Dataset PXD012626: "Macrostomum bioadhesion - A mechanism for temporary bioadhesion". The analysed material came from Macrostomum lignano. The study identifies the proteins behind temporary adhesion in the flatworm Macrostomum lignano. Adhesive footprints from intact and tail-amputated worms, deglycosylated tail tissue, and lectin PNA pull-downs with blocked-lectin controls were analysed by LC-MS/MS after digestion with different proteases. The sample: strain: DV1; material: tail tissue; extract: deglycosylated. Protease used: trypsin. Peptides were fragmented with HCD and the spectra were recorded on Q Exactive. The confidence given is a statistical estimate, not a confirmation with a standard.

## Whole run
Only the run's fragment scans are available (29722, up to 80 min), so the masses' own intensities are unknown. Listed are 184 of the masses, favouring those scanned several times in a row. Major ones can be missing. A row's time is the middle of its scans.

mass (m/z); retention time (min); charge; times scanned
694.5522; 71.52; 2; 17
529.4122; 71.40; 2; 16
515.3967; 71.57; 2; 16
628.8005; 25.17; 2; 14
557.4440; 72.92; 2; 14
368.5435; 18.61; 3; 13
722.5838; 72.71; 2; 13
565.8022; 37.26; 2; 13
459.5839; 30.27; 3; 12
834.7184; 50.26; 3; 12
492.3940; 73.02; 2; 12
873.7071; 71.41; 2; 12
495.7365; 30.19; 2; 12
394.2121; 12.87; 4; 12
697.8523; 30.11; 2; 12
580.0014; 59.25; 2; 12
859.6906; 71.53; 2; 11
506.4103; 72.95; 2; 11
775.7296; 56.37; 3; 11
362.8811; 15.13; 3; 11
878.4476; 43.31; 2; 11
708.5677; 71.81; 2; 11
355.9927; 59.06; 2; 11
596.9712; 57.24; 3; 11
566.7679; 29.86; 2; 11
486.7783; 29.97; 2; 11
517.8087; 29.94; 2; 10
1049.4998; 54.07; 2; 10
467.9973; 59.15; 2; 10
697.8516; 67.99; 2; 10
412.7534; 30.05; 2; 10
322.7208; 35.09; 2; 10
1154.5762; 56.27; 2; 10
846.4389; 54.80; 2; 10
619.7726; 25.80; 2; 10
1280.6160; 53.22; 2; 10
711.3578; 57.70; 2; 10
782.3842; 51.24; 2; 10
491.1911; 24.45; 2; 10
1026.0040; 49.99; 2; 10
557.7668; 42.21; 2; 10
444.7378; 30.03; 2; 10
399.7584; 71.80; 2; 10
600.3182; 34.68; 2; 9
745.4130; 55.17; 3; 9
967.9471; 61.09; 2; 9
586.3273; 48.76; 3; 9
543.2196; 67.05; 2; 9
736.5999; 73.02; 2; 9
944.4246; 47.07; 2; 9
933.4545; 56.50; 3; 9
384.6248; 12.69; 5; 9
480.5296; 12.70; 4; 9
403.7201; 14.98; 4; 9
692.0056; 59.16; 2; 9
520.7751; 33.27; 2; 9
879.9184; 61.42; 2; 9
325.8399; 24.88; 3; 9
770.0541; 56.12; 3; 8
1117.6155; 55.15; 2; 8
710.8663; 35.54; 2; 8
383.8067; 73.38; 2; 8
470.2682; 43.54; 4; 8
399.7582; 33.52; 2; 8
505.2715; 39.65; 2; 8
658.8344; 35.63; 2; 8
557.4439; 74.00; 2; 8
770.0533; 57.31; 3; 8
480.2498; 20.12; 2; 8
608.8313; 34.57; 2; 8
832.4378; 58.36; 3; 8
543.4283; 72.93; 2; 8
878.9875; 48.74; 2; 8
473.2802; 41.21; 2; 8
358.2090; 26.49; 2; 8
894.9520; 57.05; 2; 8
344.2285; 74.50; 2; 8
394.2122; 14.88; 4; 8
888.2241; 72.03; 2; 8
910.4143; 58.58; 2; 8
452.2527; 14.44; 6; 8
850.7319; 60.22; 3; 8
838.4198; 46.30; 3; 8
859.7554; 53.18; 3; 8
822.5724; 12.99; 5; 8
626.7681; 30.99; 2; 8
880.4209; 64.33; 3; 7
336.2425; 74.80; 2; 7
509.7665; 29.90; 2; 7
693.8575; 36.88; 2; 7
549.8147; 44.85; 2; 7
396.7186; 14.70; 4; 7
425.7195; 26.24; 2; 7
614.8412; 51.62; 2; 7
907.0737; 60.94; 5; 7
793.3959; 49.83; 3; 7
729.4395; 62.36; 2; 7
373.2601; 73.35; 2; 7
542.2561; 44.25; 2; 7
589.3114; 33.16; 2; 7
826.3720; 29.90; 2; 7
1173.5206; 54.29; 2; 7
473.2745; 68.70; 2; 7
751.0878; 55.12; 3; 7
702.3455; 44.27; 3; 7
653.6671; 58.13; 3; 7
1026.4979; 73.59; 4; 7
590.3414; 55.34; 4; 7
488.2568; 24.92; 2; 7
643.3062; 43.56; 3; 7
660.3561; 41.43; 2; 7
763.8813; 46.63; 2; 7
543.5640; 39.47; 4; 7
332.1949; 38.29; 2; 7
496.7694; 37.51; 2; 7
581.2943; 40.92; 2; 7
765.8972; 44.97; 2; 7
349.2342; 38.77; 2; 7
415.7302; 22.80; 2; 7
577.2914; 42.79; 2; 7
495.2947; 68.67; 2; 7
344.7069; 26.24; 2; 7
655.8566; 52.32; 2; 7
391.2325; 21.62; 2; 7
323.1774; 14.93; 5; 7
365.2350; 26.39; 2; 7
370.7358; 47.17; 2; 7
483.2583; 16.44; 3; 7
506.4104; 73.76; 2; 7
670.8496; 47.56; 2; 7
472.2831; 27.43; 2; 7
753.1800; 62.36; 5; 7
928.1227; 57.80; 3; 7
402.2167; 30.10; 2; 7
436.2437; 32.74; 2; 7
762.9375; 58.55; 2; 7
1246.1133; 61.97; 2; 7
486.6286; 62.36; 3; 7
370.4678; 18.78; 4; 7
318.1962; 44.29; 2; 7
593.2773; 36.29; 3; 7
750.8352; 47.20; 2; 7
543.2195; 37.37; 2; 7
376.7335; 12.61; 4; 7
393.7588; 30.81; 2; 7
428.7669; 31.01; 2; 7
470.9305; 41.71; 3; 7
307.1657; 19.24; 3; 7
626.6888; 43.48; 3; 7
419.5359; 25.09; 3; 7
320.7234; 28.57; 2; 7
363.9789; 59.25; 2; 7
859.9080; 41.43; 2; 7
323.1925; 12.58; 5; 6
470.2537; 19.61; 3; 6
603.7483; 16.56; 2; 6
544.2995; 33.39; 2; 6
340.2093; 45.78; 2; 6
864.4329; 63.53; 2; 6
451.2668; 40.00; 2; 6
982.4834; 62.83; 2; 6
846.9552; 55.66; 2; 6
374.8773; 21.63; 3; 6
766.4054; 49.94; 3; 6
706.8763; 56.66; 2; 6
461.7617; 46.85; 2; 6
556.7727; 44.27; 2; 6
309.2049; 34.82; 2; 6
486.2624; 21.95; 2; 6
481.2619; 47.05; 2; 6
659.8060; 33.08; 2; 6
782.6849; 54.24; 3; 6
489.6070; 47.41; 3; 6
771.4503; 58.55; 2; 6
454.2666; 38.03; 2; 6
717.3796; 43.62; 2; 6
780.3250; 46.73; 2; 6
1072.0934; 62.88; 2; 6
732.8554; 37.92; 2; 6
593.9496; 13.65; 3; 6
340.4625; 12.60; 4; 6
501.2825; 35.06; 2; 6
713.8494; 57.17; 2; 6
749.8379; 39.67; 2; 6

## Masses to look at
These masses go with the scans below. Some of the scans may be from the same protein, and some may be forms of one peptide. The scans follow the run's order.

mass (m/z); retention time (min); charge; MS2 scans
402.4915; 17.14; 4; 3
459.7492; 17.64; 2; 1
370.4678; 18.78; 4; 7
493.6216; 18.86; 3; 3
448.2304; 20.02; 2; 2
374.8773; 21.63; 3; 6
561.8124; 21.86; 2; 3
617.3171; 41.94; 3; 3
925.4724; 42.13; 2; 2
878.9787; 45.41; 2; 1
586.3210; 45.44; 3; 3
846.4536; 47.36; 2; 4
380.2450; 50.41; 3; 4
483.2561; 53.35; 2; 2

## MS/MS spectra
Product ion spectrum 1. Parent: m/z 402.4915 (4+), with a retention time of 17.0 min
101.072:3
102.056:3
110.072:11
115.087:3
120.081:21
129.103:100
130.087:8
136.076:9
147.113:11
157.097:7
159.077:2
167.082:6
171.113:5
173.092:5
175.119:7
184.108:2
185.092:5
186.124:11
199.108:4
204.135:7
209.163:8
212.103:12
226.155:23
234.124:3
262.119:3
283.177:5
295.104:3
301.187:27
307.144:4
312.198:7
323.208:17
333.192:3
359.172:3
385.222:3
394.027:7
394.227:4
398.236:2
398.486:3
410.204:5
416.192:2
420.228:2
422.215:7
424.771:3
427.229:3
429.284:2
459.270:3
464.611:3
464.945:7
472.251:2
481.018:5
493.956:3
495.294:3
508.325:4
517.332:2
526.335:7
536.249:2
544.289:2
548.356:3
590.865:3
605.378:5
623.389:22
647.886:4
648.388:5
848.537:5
Interpreted peaks: [(147.113, "y1 +K"), (204.135, "y2 +G"), (301.187, "y3 +P"), (429.284, "y4 +K"), (526.335, "y5 +P"), (623.389, "y6 +P"), (312.198, "y6^2+"), (848.537, "y8 +PK"), (424.771, "y8^2+"), (517.332, "y10^2+ +GK"), (590.865, "y11^2+ +F"), (647.886, "y12^2+ +N"), (464.611, "y13^3+ +P"), (157.097, "b3^2+ +KSP"), (427.229, "b4 +N"), (129.103, "y1-18"), (130.087, "y1-17"), (186.124, "y2-18"), (283.177, "y3-18"), (199.108, "b2-17"), (410.204, "b4-17"), (420.228, "b8-17^2+"), (398.236, "p-17^4+"), (323.208, "int(PKP)"), (333.192, "int(FGK)"), (359.172, "int(PNF)"), (416.192, "int(PNFG)"), (544.289, "int(PNFGK)"), (548.356, "int(PKPPK)"), (120.081, "F immonium"), (398.486, "p-17^4+ isotope"), (648.388, "y12^2+ isotope")]
Ranked matches:
1. KSPNFGKPKPPKPGK (prob. 99%)
From: Paramyosin (A0A1I8JI03)

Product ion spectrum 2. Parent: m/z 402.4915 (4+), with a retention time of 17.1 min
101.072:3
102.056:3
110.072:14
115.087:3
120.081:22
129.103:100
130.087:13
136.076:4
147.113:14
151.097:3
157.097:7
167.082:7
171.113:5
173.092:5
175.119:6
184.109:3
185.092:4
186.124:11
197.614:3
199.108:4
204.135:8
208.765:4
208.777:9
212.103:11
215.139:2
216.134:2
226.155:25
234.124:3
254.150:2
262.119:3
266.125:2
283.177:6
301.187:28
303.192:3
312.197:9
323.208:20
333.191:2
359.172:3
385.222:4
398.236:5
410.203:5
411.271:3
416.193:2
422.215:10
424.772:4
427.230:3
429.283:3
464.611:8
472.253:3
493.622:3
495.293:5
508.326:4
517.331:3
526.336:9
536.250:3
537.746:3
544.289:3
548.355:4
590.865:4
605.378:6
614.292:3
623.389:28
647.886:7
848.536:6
Same precursor as scan 1 and at about the same time. Recurring here: that scan's y6, y6^2+, y8, y8^2+, y10^2+, y11^2+, y12^2+ and y13^3+.
Interpreted peaks: [(147.113, "y1 +K"), (204.135, "y2 +G"), (301.187, "y3 +P"), (151.097, "y3^2+"), (429.283, "y4 +K"), (526.336, "y5 +P"), (623.389, "y6 +P"), (312.197, "y6^2+"), (848.536, "y8 +PK"), (424.772, "y8^2+"), (517.331, "y10^2+ +GK"), (590.865, "y11^2+ +F"), (647.886, "y12^2+ +N"), (464.611, "y13^3+ +P"), (493.622, "y14^3+ +S"), (216.134, "b2 +KS"), (157.097, "b3^2+ +P"), (427.230, "b4 +N"), (129.103, "y1-18"), (130.087, "y1-17"), (186.124, "y2-18"), (283.177, "y3-18"), (411.271, "y4-18"), (199.108, "b2-17"), (410.203, "b4-17"), (614.292, "b6-17"), (398.236, "p-17^4+"), (323.208, "int(PKP)"), (333.191, "int(FGK)"), (359.172, "int(PNF)"), (416.193, "int(PNFG)"), (544.289, "int(PNFGK)"), (548.355, "int(PKPPK)"), (120.081, "F immonium")]
Ranked matches:
1. KSPNFGKPKPPKPGK (prob. 99%)
From: Paramyosin (A0A1I8JI03)

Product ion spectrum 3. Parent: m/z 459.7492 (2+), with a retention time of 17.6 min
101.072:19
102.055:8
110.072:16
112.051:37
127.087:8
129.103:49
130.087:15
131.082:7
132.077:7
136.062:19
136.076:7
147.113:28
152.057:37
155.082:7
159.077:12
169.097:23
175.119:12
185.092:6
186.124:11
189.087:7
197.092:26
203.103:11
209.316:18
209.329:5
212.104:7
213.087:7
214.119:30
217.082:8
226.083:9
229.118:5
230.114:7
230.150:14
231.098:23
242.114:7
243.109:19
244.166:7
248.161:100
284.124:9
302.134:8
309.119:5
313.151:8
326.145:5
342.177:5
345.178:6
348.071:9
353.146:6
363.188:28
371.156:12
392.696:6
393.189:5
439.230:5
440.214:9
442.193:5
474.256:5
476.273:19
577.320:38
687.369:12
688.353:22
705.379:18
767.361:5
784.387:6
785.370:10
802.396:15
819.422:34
Interpreted peaks: [(147.113, "y1 +K"), (248.161, "y2 +T"), (363.188, "y3 +D"), (476.273, "y4 +L"), (577.320, "y5 +T"), (705.379, "y6 +Q"), (819.422, "y7 +N"), (214.119, "b2 +VN"), (342.177, "b3 +Q"), (129.103, "y1-18"), (130.087, "y1-17"), (230.150, "y2-18"), (345.178, "y3-18"), (687.369, "y6-18"), (688.353, "y6-17"), (802.396, "y7-17"), (197.092, "b2-17"), (186.124, "a2"), (189.087, "int(DT-28)"), (212.104, "int(QT-18)"), (217.082, "int(DT)"), (229.118, "int(LD)"), (230.114, "int(QT)"), (243.109, "int(NQ)"), (101.072, "Q immonium")]
Ranked matches:
1. VNQTLDTK (prob. 99%)
From: Paramyosin (A0A1I8JI03)

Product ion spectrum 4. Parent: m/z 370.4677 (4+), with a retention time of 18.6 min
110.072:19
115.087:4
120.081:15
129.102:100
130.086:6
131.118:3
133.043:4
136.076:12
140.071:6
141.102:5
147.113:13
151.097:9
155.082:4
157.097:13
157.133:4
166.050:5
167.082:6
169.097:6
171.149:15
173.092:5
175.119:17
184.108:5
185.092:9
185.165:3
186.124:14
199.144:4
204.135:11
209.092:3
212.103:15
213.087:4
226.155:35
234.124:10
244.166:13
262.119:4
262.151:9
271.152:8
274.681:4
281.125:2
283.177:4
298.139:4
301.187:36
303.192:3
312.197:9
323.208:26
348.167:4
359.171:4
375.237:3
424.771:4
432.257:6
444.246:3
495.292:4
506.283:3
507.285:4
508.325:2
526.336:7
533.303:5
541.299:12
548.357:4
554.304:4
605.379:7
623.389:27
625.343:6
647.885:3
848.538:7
Against scan 1, this peptide measures about 128.10 Da lighter. Shared peaks include scan 1's y2, y3, y5, y6, y6^2+, y8, y8^2+ and y12^2+.
Interpreted peaks: [(147.113, "y1 +K"), (204.135, "y2 +G"), (301.187, "y3 +P"), (151.097, "y3^2+"), (526.336, "y5 +PK"), (623.389, "y6 +P"), (312.197, "y6^2+"), (848.538, "y8 +PK"), (424.771, "y8^2+"), (647.885, "y12^2+"), (432.257, "y12^3+"), (185.092, "b2 +SP"), (129.102, "y1-18"), (130.086, "y1-17"), (186.124, "y2-18"), (283.177, "y3-18"), (167.082, "b2-18"), (281.125, "b3-18"), (157.097, "a2"), (323.208, "int(PKP)"), (359.171, "int(PNF)"), (548.357, "int(PKPPK)"), (120.081, "F immonium")]
Ranked matches:
1. SPNFGKPKPPKPGK (prob. 99%)
From: Paramyosin (A0A1I8JI03)

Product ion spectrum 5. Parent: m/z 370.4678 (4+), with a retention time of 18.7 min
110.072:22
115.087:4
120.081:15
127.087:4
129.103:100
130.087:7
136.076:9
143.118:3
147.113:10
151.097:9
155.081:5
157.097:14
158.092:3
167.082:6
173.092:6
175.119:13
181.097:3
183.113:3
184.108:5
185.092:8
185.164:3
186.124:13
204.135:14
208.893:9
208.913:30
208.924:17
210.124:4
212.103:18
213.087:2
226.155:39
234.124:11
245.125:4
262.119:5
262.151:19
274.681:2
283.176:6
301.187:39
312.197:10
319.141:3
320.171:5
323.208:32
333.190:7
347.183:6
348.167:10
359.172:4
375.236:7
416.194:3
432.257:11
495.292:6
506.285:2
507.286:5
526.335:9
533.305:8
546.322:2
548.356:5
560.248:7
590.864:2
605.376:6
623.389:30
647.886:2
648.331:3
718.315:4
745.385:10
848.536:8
Same precursor as scan 4 and at about the same time. The peaks in common include scan 4's y3, y3^2+, y5, y6, y6^2+, y8, y12^2+ and y12^3+.
Interpreted peaks: [(147.113, "y1 +K"), (204.135, "y2 +G"), (301.187, "y3 +P"), (151.097, "y3^2+"), (526.335, "y5 +PK"), (623.389, "y6 +P"), (312.197, "y6^2+"), (848.536, "y8 +PK"), (590.864, "y11^2+ +FGK"), (647.886, "y12^2+ +N"), (432.257, "y12^3+"), (185.092, "b2 +SP"), (129.103, "y1-18"), (130.087, "y1-17"), (186.124, "y2-18"), (283.176, "y3-18"), (167.082, "b2-18"), (157.097, "a2"), (319.141, "int(NFG)"), (323.208, "int(PKP)"), (333.190, "int(FGK)"), (359.172, "int(PNF)"), (416.194, "int(PNFG)"), (548.356, "int(PKPPK)"), (120.081, "F immonium")]
Ranked matches:
1. SPNFGKPKPPKPGK (prob. 99%)
From: Paramyosin (A0A1I8JI03)

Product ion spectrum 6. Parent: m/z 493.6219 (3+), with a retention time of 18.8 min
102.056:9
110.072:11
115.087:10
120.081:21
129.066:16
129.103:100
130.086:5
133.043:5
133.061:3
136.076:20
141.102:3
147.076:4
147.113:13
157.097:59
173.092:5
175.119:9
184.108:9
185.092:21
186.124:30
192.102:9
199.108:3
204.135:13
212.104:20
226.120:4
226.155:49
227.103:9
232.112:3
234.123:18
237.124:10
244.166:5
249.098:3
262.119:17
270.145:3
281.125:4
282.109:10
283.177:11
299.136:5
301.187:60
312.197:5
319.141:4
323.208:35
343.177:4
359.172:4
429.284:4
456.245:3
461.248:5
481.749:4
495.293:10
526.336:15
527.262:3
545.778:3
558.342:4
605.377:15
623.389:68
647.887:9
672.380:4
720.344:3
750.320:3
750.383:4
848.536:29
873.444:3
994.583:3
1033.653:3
Same neutral mass as scan 5, in a different charge state and at about the same time. The peaks in common include scan 5's y1, y2, y3, y5, y6, y6^2+, y8 and y12^2+.
Interpreted peaks: [(147.113, "y1 +K"), (204.135, "y2 +G"), (301.187, "y3 +P"), (429.284, "y4 +K"), (526.336, "y5 +P"), (623.389, "y6 +P"), (312.197, "y6^2+"), (848.536, "y8 +PK"), (1033.653, "y10 +GK"), (647.887, "y12^2+ +NF"), (185.092, "b2 +SP"), (299.136, "b3 +N"), (129.103, "y1-18"), (130.086, "y1-17"), (186.124, "y2-18"), (283.177, "y3-18"), (281.125, "b3-18"), (282.109, "b3-17"), (157.097, "a2"), (184.108, "int(PN-28)"), (212.104, "int(PN)"), (226.155, "int(KP)"), (234.123, "int(NF-28)"), (262.119, "int(NF)"), (319.141, "int(NFG)"), (323.208, "int(PKP)"), (359.172, "int(PNF)"), (120.081, "F immonium")]
Ranked matches:
1. SPNFGKPKPPKPGK (prob. 99%)
From: Paramyosin (A0A1I8JI03)

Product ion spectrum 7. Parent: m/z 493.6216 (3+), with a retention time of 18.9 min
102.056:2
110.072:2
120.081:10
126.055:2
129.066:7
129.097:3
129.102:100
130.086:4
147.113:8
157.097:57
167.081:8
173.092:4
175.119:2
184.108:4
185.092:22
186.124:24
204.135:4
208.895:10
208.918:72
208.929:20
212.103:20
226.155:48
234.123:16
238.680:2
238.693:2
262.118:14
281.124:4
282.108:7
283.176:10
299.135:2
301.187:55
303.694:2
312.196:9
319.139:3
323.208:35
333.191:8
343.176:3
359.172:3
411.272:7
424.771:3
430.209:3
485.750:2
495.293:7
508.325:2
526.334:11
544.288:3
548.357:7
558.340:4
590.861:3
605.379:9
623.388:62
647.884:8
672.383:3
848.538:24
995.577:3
Same neutral mass as scan 5, at another charge and at about the same time. Recurring here: scan 5's y2, y3, y5, y6, y6^2+, y8, y11^2+ and y12^2+.
Interpreted peaks: [(147.113, "y1 +K"), (204.135, "y2 +G"), (301.187, "y3 +P"), (526.334, "y5 +PK"), (623.388, "y6 +P"), (312.196, "y6^2+"), (848.538, "y8 +PK"), (424.771, "y8^2+"), (590.861, "y11^2+ +FGK"), (647.884, "y12^2+ +N"), (185.092, "b2 +SP"), (299.135, "b3 +N"), (129.102, "y1-18"), (130.086, "y1-17"), (186.124, "y2-18"), (283.176, "y3-18"), (411.272, "y4-18"), (167.081, "b2-18"), (281.124, "b3-18"), (282.108, "b3-17"), (157.097, "a2"), (319.139, "int(NFG)"), (323.208, "int(PKP)"), (333.191, "int(FGK)"), (359.172, "int(PNF)"), (544.288, "int(PNFGK)"), (548.357, "int(PKPPK)"), (120.081, "F immonium")]
Ranked matches:
1. SPNFGKPKPPKPGK (prob. 99%)
From: Paramyosin (A0A1I8JI03)

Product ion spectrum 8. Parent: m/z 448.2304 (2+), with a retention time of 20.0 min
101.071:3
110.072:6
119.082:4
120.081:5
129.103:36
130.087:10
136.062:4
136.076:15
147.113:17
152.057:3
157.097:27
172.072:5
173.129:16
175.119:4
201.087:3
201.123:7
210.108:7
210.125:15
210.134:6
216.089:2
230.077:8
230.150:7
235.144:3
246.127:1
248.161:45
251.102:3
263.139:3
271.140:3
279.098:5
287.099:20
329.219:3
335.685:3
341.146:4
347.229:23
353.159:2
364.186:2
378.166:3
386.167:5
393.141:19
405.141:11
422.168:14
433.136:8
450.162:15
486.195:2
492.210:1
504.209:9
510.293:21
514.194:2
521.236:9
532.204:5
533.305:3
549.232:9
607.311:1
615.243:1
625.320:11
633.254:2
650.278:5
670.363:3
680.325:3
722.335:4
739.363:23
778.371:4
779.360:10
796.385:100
Interpreted peaks: [(147.113, "y1 +K"), (248.161, "y2 +T"), (347.229, "y3 +V"), (510.293, "y4 +Y"), (625.320, "y5 +D"), (739.363, "y6 +N"), (796.385, "y7 +G"), (157.097, "b2 +VG"), (271.140, "b3 +N"), (386.167, "b4 +D"), (549.232, "b5 +Y"), (130.087, "y1-17"), (230.150, "y2-18"), (329.219, "y3-18"), (607.311, "y5-18"), (722.335, "y6-17"), (778.371, "y7-18"), (779.360, "y7-17"), (532.204, "b5-17"), (129.103, "a2"), (521.236, "a5"), (172.072, "int(GN)"), (173.129, "int(VT-28)"), (201.123, "int(VT)"), (230.077, "int(ND)"), (235.144, "int(YV-28)"), (251.102, "int(DY-28)"), (263.139, "int(YV)"), (279.098, "int(DY)"), (287.099, "int(GND)"), (364.186, "int(YVT)"), (378.166, "int(DYV)"), (393.141, "int(NDY)"), (450.162, "int(GNDY)"), (492.210, "int(NDYV)"), (136.076, "Y immonium")]
Ranked matches:
1. VGNDYVTK (prob. 99%)
From: Paramyosin (A0A1I8JI03)

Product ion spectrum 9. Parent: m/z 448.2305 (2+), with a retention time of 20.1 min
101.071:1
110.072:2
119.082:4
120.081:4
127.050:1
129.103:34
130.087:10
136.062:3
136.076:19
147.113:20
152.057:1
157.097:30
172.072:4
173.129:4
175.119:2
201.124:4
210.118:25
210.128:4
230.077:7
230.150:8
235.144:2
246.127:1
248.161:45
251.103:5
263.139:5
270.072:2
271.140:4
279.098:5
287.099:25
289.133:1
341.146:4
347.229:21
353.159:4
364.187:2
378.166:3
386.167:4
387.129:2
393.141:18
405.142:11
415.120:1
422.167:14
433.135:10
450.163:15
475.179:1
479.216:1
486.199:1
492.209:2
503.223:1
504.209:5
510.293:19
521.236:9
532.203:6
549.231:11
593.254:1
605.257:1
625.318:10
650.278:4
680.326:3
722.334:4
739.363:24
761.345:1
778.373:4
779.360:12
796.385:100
The same precursor as scan 8 and at about the same time. The peaks in common include that scan's b5, y1, y2, y3, y4, y5, y6 and y7.
Interpreted peaks: [(147.113, "y1 +K"), (248.161, "y2 +T"), (347.229, "y3 +V"), (510.293, "y4 +Y"), (625.318, "y5 +D"), (739.363, "y6 +N"), (796.385, "y7 +G"), (157.097, "b2 +VG"), (271.140, "b3 +N"), (386.167, "b4 +D"), (549.231, "b5 +Y"), (130.087, "y1-17"), (230.150, "y2-18"), (722.334, "y6-17"), (778.373, "y7-18"), (779.360, "y7-17"), (532.203, "b5-17"), (129.103, "a2"), (521.236, "a5"), (172.072, "int(GN)"), (173.129, "int(VT-28)"), (201.124, "int(VT)"), (230.077, "int(ND)"), (235.144, "int(YV-28)"), (251.103, "int(DY-28)"), (263.139, "int(YV)"), (279.098, "int(DY)"), (287.099, "int(GND)"), (364.187, "int(YVT)"), (378.166, "int(DYV)"), (393.141, "int(NDY)"), (450.163, "int(GNDY)"), (479.216, "int(DYVT)"), (492.209, "int(NDYV)"), (136.076, "Y immonium")]
Ranked matches:
1. VGNDYVTK (prob. 99%)
From: Paramyosin (A0A1I8JI03)

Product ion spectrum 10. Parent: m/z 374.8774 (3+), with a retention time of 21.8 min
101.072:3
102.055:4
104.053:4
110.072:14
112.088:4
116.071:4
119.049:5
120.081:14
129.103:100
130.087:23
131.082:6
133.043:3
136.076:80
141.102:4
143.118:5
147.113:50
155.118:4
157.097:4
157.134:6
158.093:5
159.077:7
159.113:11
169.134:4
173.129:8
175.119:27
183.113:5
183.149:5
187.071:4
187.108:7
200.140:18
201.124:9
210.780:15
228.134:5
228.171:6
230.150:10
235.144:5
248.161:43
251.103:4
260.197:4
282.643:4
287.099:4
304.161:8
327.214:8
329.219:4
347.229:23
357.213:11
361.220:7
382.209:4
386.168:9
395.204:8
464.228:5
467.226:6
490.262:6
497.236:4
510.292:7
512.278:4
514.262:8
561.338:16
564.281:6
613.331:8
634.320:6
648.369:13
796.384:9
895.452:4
Compared with scan 9, the neutral mass is about 227.16 Da heavier. Shared peaks include scan 9's y1, y2, y3, y4 and y7. Shifted by that mass: scan 9's b4 to 613.331 (b6 here).
Interpreted peaks: [(147.113, "y1 +K"), (248.161, "y2 +T"), (347.229, "y3 +V"), (510.292, "y4 +Y"), (796.384, "y7 +GND"), (895.452, "y8 +V"), (512.278, "y9^2+ +K"), (228.171, "b2 +VK"), (613.331, "b6"), (129.103, "y1-18"), (130.087, "y1-17"), (230.150, "y2-18"), (116.071, "y2-17^2+"), (329.219, "y3-18"), (304.161, "y5-18^2+"), (155.118, "b3-18^2+"), (287.099, "int(GND)"), (386.168, "int(VGND)"), (136.076, "Y immonium")]
Ranked matches:
1. VKVGNDYVTK (prob. 99%)
From: Paramyosin (A0A1I8JI03)

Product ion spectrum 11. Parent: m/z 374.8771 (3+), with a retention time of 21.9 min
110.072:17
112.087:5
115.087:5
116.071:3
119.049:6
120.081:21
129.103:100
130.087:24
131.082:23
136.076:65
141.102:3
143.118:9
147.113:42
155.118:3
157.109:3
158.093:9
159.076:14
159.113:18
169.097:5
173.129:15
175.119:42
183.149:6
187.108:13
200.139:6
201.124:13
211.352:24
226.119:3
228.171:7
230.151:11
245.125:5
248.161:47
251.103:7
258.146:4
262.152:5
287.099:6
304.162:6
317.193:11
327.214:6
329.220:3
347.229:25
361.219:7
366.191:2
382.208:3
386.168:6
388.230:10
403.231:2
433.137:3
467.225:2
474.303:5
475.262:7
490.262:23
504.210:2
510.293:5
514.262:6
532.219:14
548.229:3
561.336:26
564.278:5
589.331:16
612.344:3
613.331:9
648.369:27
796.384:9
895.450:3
Same precursor as scan 10 and at about the same time. The peaks in common include that scan's b2, b6, y1, y2, y3, y4, y7 and y8.
Interpreted peaks: [(147.113, "y1 +K"), (248.161, "y2 +T"), (347.229, "y3 +V"), (510.293, "y4 +Y"), (796.384, "y7 +GND"), (895.450, "y8 +V"), (228.171, "b2 +VK"), (613.331, "b6"), (129.103, "y1-18"), (130.087, "y1-17"), (230.151, "y2-18"), (116.071, "y2-17^2+"), (329.220, "y3-18"), (304.162, "y5-18^2+"), (155.118, "b3-18^2+"), (287.099, "int(GND)"), (386.168, "int(VGND)"), (136.076, "Y immonium")]
Ranked matches:
1. VKVGNDYVTK (prob. 99%)
From: Paramyosin (A0A1I8JI03)

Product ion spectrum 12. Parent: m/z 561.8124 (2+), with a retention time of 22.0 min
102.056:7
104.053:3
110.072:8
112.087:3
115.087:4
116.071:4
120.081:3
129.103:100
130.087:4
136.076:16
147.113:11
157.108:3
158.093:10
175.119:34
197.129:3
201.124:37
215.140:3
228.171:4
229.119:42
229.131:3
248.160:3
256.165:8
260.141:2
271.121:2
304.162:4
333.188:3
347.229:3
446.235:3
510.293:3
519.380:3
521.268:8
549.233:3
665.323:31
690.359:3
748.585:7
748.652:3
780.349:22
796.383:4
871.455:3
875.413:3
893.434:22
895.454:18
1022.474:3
Same neutral mass as scan 10, at another charge and at about the same time. Recurring here: scan 10's b2, y1, y2, y3, y4, y7 and y8.
Interpreted peaks: [(147.113, "y1 +K"), (248.160, "y2 +T"), (347.229, "y3 +V"), (510.293, "y4 +Y"), (796.383, "y7 +GND"), (895.454, "y8 +V"), (228.171, "b2 +VK"), (129.103, "y1-18"), (130.087, "y1-17"), (304.162, "y5-18^2+"), (136.076, "Y immonium")]
Ranked matches:
1. VKVGNDYVTK (prob. 99%)
From: Paramyosin (A0A1I8JI03)

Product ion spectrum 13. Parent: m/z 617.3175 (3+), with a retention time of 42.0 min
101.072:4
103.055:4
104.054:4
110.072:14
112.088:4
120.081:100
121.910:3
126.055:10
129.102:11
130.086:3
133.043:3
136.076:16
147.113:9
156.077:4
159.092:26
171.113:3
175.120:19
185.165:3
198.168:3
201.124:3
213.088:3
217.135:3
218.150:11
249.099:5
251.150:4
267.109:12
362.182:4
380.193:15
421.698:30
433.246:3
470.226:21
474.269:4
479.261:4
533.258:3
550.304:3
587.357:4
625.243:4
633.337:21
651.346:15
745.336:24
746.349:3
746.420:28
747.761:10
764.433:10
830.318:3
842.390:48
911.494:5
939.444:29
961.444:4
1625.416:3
Interpreted peaks: [(147.113, "y1 +K"), (218.150, "y2 +A"), (533.258, "y5 +EGE"), (745.336, "y7 +PD"), (842.390, "y8 +P"), (421.698, "y8^2+"), (939.444, "y9 +P"), (470.226, "y9^2+"), (267.109, "b2 +EH"), (380.193, "b3 +L"), (479.261, "b4 +V"), (550.304, "b5 +A"), (651.346, "b6 +T"), (764.433, "b7 +L"), (911.494, "b8 +F"), (129.102, "y1-18"), (130.086, "y1-17"), (201.124, "y2-17"), (249.099, "b2-18"), (362.182, "b3-18"), (633.337, "b6-18"), (746.420, "b7-18"), (171.113, "int(VA)"), (213.088, "int(PD)"), (251.150, "int(HL)"), (433.246, "int(ATLF)"), (110.072, "H immonium"), (120.081, "F immonium")]
Ranked matches:
1. EHLVATLFPPPDEGEAK (prob. 99%)
From: Paramyosin (A0A1I8JI03)

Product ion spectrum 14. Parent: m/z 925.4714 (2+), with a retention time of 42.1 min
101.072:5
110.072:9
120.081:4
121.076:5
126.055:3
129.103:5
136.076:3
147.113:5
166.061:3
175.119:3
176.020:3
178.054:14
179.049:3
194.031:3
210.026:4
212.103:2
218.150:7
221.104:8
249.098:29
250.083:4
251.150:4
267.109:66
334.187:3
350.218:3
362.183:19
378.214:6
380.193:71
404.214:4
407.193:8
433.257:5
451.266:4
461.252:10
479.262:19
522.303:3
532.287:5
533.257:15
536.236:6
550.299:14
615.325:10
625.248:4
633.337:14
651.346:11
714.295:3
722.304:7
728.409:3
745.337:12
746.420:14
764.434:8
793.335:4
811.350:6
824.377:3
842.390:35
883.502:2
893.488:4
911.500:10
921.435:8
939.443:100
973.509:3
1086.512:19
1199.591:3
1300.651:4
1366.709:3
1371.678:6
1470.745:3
Same neutral mass as scan 13, at another charge and at about the same time. The peaks in common include scan 13's b7, b8, y1, y2, y5, y7, y8 and y9.
Interpreted peaks: [(147.113, "y1 +K"), (218.150, "y2 +A"), (404.214, "y4 +GE"), (533.257, "y5 +E"), (745.337, "y7 +PD"), (842.390, "y8 +P"), (939.443, "y9 +P"), (1086.512, "y10 +F"), (1199.591, "y11 +L"), (1300.651, "y12 +T"), (1371.678, "y13 +A"), (1470.745, "y14 +V"), (267.109, "b2 +EH"), (380.193, "b3 +L"), (479.262, "b4 +V"), (550.299, "b5 +A"), (651.346, "b6 +T"), (764.434, "b7 +L"), (911.500, "b8 +F"), (129.103, "y1-18"), (824.377, "y8-18"), (921.435, "y9-18"), (249.098, "b2-18"), (362.183, "b3-18"), (461.252, "b4-18"), (532.287, "b5-18"), (633.337, "b6-18"), (746.420, "b7-18"), (893.488, "b8-18"), (451.266, "a4"), (522.303, "a5"), (883.502, "a8"), (251.150, "int(HL)"), (350.218, "int(HLV)"), (407.193, "int(PPPD)"), (536.236, "int(PPPDE)"), (625.248, "int(PPDEGE)"), (110.072, "H immonium"), (120.081, "F immonium")]
Ranked matches:
1. EHLVATLFPPPDEGEAK (prob. 99%)
From: Paramyosin (A0A1I8JI03)

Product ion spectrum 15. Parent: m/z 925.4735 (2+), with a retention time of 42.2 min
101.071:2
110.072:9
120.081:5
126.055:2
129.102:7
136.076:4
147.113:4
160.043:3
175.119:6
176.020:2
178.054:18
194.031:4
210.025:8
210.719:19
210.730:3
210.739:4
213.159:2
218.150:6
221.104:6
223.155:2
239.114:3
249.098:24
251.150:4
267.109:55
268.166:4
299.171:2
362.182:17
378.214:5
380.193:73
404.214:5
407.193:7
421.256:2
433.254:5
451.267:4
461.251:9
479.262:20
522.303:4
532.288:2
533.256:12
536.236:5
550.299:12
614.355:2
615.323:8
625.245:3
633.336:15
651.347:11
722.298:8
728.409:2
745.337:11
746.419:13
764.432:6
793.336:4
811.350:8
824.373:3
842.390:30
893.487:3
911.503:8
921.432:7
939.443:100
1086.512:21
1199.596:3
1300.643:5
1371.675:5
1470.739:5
Same neutral mass as scan 13, in a different charge state and at about the same time. Recurring here: that scan's b7, b8, y1, y2, y5, y7, y8 and y9.
Interpreted peaks: [(147.113, "y1 +K"), (218.150, "y2 +A"), (404.214, "y4 +GE"), (533.256, "y5 +E"), (745.337, "y7 +PD"), (842.390, "y8 +P"), (939.443, "y9 +P"), (1086.512, "y10 +F"), (1199.596, "y11 +L"), (1300.643, "y12 +T"), (1371.675, "y13 +A"), (1470.739, "y14 +V"), (267.109, "b2 +EH"), (380.193, "b3 +L"), (479.262, "b4 +V"), (550.299, "b5 +A"), (651.347, "b6 +T"), (764.432, "b7 +L"), (911.503, "b8 +F"), (129.102, "y1-18"), (824.373, "y8-18"), (921.432, "y9-18"), (249.098, "b2-18"), (362.182, "b3-18"), (461.251, "b4-18"), (532.288, "b5-18"), (633.336, "b6-18"), (746.419, "b7-18"), (893.487, "b8-18"), (239.114, "a2"), (451.267, "a4"), (522.303, "a5"), (213.159, "int(LV)"), (223.155, "int(HL-28)"), (251.150, "int(HL)"), (407.193, "int(PPPD)"), (421.256, "int(HLVA)"), (536.236, "int(PPPDE)"), (625.245, "int(PPDEGE)"), (110.072, "H immonium"), (120.081, "F immonium")]
Ranked matches:
1. EHLVATLFPPPDEGEAK (prob. 99%)
From: Paramyosin (A0A1I8JI03)

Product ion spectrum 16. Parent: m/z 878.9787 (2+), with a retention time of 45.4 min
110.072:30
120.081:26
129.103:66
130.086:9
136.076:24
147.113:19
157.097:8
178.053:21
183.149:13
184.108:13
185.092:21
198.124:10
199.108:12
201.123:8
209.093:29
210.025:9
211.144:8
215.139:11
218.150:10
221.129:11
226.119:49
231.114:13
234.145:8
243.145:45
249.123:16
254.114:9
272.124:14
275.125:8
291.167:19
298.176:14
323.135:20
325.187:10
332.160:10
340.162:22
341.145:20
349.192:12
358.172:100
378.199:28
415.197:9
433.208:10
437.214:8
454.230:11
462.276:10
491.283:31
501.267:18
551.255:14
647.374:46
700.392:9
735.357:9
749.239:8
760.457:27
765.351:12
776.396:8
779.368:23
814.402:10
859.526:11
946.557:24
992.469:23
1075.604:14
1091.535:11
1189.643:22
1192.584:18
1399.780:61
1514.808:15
Interpreted peaks: [(147.113, "y1 +K"), (234.145, "y2 +S"), (291.167, "y3 +G"), (378.199, "y4 +S"), (491.283, "y5 +L"), (647.374, "y7 +GV"), (760.457, "y8 +I"), (859.526, "y9 +V"), (946.557, "y10 +S"), (1075.604, "y11 +E"), (1189.643, "y12 +N"), (1399.780, "y14 +PL"), (700.392, "y14^2+"), (1514.808, "y15 +D"), (243.145, "b2 +NK"), (358.172, "b3 +D"), (129.103, "y1-18"), (130.086, "y1-17"), (226.119, "b2-17"), (340.162, "b3-18"), (341.145, "b3-17"), (437.214, "b4-18"), (157.097, "int(GV)"), (183.149, "int(PL-28)"), (201.123, "int(LS)"), (211.144, "int(PL)"), (325.187, "int(PLN)"), (454.230, "int(PLNE)")]
Ranked matches:
1. NKDPLNESVIGVLSGSK (prob. 99%)
From: Paramyosin (A0A1I8JI03)

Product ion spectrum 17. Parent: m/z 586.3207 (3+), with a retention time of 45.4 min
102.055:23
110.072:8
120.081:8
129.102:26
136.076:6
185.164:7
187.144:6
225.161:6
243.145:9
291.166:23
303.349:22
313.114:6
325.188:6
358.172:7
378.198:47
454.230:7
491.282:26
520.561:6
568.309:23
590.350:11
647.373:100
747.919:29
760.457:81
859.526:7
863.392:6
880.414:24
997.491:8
The same neutral mass as scan 16, in a different charge state and at about the same time. Shared peaks include that scan's b2, b3, y3, y4, y5, y7, y8 and y9.
Interpreted peaks: [(291.166, "y3 +GSK"), (378.198, "y4 +S"), (491.282, "y5 +L"), (590.350, "y6 +V"), (647.373, "y7 +G"), (760.457, "y8 +I"), (859.526, "y9 +V"), (243.145, "b2 +NK"), (358.172, "b3 +D"), (568.309, "b5 +PL"), (997.491, "b9"), (129.102, "y1-18"), (880.414, "b8-18"), (325.188, "int(PLN)"), (454.230, "int(PLNE)"), (102.055, "E immonium")]
Ranked matches:
1. NKDPLNESVIGVLSGSK (prob. 99%)
From: Paramyosin (A0A1I8JI03)

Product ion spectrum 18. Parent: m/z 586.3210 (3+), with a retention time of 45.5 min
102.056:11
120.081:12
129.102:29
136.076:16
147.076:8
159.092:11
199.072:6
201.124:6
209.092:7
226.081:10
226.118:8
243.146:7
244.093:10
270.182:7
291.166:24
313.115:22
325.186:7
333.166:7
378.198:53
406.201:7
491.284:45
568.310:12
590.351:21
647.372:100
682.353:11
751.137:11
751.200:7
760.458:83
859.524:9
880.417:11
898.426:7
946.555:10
The same precursor as scan 17 and at about the same time. Recurring here: scan 17's b5, y3, y4, y5, y6, y7, y8 and y9.
Interpreted peaks: [(291.166, "y3 +GSK"), (378.198, "y4 +S"), (491.284, "y5 +L"), (590.351, "y6 +V"), (647.372, "y7 +G"), (760.458, "y8 +I"), (859.524, "y9 +V"), (946.555, "y10 +S"), (243.146, "b2 +NK"), (568.310, "b5 +DPL"), (682.353, "b6 +N"), (406.201, "b7^2+ +E"), (898.426, "b8 +S"), (129.102, "y1-18"), (226.118, "b2-17"), (333.166, "b6-17^2+"), (880.417, "b8-18"), (201.124, "int(LS)"), (226.081, "int(NE-18)"), (244.093, "int(NE)"), (270.182, "int(VIG)"), (325.186, "int(PLN)"), (102.056, "E immonium")]
Ranked matches:
1. NKDPLNESVIGVLSGSK (prob. 99%)
From: Paramyosin (A0A1I8JI03)

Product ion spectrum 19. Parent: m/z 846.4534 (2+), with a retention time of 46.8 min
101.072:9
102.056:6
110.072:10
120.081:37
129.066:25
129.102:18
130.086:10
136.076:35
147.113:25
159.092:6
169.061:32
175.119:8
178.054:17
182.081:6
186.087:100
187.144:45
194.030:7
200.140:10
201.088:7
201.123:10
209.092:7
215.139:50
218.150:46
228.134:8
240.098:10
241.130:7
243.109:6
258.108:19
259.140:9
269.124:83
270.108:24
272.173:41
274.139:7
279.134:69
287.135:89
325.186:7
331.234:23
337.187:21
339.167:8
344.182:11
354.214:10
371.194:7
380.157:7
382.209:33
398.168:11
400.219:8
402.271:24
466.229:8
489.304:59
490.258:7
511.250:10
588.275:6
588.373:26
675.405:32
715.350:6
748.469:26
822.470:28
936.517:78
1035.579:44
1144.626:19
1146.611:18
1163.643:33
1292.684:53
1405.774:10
Interpreted peaks: [(147.113, "y1 +K"), (218.150, "y2 +A"), (331.234, "y3 +L"), (402.271, "y4 +A"), (489.304, "y5 +S"), (588.373, "y6 +V"), (675.405, "y7 +S"), (822.470, "y8 +F"), (936.517, "y9 +N"), (1035.579, "y10 +V"), (1163.643, "y11 +Q"), (1292.684, "y12 +E"), (1405.774, "y13 +L"), (186.087, "b2 +GQ"), (287.135, "b3 +T"), (400.219, "b4 +L"), (129.102, "y1-18"), (130.086, "y1-17"), (200.140, "y2-18"), (201.123, "y2-17"), (1146.611, "y11-17"), (169.061, "b2-17"), (269.124, "b3-18"), (270.108, "b3-17"), (382.209, "b4-18"), (511.250, "b5-18"), (259.140, "a3"), (187.144, "int(TL-28)"), (215.139, "int(TL)"), (228.134, "int(QV)"), (240.098, "int(EQ-18)"), (258.108, "int(EQ)"), (274.139, "int(SVS)"), (344.182, "int(TLE)"), (371.194, "int(LEQ)"), (101.072, "Q immonium"), (102.056, "E immonium"), (120.081, "F immonium")]
Ranked matches:
1. GQTLEQVNFSVSALAK (prob. 99%)
From: Paramyosin (A0A1I8JI03)

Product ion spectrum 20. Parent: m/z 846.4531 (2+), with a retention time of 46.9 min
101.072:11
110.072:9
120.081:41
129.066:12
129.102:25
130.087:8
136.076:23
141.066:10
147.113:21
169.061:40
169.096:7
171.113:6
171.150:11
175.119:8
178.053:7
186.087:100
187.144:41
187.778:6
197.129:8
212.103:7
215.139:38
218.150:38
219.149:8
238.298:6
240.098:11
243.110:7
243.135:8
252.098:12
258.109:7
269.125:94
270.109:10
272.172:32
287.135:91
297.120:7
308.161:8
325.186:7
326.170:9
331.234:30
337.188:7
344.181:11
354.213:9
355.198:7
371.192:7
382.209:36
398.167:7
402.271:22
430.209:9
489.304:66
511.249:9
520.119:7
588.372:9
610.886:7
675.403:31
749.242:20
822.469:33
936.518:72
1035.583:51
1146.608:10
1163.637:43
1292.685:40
The same precursor as scan 19 and at about the same time. Recurring here: that scan's y5, y6, y7, y8, y9, y10, y11 and y12.
Interpreted peaks: [(147.113, "y1 +K"), (218.150, "y2 +A"), (331.234, "y3 +L"), (402.271, "y4 +A"), (489.304, "y5 +S"), (588.372, "y6 +V"), (675.403, "y7 +S"), (822.469, "y8 +F"), (936.518, "y9 +N"), (1035.583, "y10 +V"), (1163.637, "y11 +Q"), (1292.685, "y12 +E"), (186.087, "b2 +GQ"), (287.135, "b3 +T"), (129.102, "y1-18"), (130.087, "y1-17"), (1146.608, "y11-17"), (169.061, "b2-17"), (269.125, "b3-18"), (270.109, "b3-17"), (382.209, "b4-18"), (511.249, "b5-18"), (187.144, "int(TL-28)"), (197.129, "int(TL-18)"), (215.139, "int(TL)"), (240.098, "int(EQ-18)"), (243.135, "int(LE)"), (258.109, "int(EQ)"), (326.170, "int(TLE-18)"), (344.181, "int(TLE)"), (371.192, "int(LEQ)"), (101.072, "Q immonium"), (120.081, "F immonium")]
Ranked matches:
1. GQTLEQVNFSVSALAK (prob. 99%)
From: Paramyosin (A0A1I8JI03)

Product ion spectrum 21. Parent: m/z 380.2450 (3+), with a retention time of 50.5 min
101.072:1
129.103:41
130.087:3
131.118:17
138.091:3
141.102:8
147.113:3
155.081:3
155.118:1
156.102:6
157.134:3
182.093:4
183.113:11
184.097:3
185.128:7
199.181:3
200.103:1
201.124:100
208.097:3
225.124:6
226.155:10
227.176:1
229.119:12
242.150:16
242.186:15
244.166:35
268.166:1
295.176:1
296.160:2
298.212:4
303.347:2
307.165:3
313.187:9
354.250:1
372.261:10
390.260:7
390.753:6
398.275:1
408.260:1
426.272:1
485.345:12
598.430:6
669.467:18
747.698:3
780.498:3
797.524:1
Interpreted peaks: [(147.113, "y1 +K"), (244.166, "y2 +P"), (372.261, "y3 +K"), (485.345, "y4 +L"), (598.430, "y5 +I"), (669.467, "y6 +A"), (797.524, "y7 +Q"), (229.119, "b2 +DL"), (129.103, "y1-18"), (130.087, "y1-17"), (226.155, "y2-18"), (354.250, "y3-18"), (780.498, "y7-17"), (390.753, "y7-17^2+"), (201.124, "a2"), (157.134, "int(AI-28)"), (185.128, "int(AI)"), (199.181, "int(LL-28)"), (200.103, "int(QA)"), (227.176, "int(LL)"), (242.150, "int(LQ)"), (242.186, "int(LK)"), (298.212, "int(AIL)"), (313.187, "int(LQA)"), (426.272, "int(LLQA)"), (101.072, "Q immonium")]
Ranked matches:
1. DLLQAILKPK (prob. 99%)
From: Paramyosin (A0A1I8JI03)

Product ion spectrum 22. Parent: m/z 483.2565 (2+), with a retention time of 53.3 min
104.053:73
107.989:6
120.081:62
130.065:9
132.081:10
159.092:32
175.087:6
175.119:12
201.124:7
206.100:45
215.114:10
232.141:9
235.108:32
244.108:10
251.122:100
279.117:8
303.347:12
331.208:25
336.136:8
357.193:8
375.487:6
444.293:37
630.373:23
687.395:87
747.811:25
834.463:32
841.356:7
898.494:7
Interpreted peaks: [(175.119, "y1 +R"), (232.141, "y2 +G"), (331.208, "y3 +V"), (444.293, "y4 +L"), (630.373, "y5 +W"), (687.395, "y6 +G"), (834.463, "y7 +F"), (279.117, "b2 +MF"), (336.136, "b3 +G"), (215.114, "y2-17"), (251.122, "a2"), (244.108, "int(GW)"), (357.193, "int(GWL)"), (104.053, "M immonium"), (120.081, "F immonium"), (159.092, "W immonium")]
Ranked matches:
1. MFGWLVGR (prob. 99%)
From: Paramyosin (A0A1I8JI03)

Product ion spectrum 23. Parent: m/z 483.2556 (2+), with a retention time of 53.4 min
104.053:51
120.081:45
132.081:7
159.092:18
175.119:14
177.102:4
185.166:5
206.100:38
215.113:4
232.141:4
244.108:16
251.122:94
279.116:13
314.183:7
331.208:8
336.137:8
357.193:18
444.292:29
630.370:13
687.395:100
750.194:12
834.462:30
Same precursor as scan 22 and at about the same time. Recurring here: that scan's b3, y1, y2, y3, y4, y5, y6 and y7.
Interpreted peaks: [(175.119, "y1 +R"), (232.141, "y2 +G"), (331.208, "y3 +V"), (444.292, "y4 +L"), (630.370, "y5 +W"), (687.395, "y6 +G"), (834.462, "y7 +F"), (279.116, "b2 +MF"), (336.137, "b3 +G"), (215.113, "y2-17"), (314.183, "y3-17"), (251.122, "a2"), (244.108, "int(GW)"), (357.193, "int(GWL)"), (104.053, "M immonium"), (120.081, "F immonium"), (159.092, "W immonium")]
Ranked matches:
1. MFGWLVGR (prob. 99%)
From: Paramyosin (A0A1I8JI03)

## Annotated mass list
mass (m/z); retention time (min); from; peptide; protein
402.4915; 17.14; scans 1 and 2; KSPNFGKPKPPKPGK; Paramyosin (A0A1I8JI03)
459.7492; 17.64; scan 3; VNQTLDTK; Paramyosin (A0A1I8JI03)
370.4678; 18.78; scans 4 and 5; SPNFGKPKPPKPGK; Paramyosin (A0A1I8JI03)
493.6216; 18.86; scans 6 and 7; SPNFGKPKPPKPGK; Paramyosin (A0A1I8JI03)
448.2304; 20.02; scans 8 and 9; VGNDYVTK; Paramyosin (A0A1I8JI03)
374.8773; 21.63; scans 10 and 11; VKVGNDYVTK; Paramyosin (A0A1I8JI03)
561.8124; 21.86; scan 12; VKVGNDYVTK; Paramyosin (A0A1I8JI03)
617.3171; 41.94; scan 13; EHLVATLFPPPDEGEAK; Paramyosin (A0A1I8JI03)
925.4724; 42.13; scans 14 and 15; EHLVATLFPPPDEGEAK; Paramyosin (A0A1I8JI03)
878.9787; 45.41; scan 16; NKDPLNESVIGVLSGSK; Paramyosin (A0A1I8JI03)
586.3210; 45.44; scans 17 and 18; NKDPLNESVIGVLSGSK; Paramyosin (A0A1I8JI03)
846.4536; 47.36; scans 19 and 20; GQTLEQVNFSVSALAK; Paramyosin (A0A1I8JI03)
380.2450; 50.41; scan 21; DLLQAILKPK; Paramyosin (A0A1I8JI03)
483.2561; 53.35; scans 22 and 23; MFGWLVGR; Paramyosin (A0A1I8JI03)

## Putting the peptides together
- Scans 1, 2, 3, 4, 5, 6, 7, 8, 9, 10, 11, 12, 13, 14, 15, 16, 17, 18, 19, 20, 21, 22 and 23: 10 peptides of Paramyosin (A0A1I8JI03). These scans cover residues 424-459, 465-480, 589-603 and 628-661 of its 1988 residues.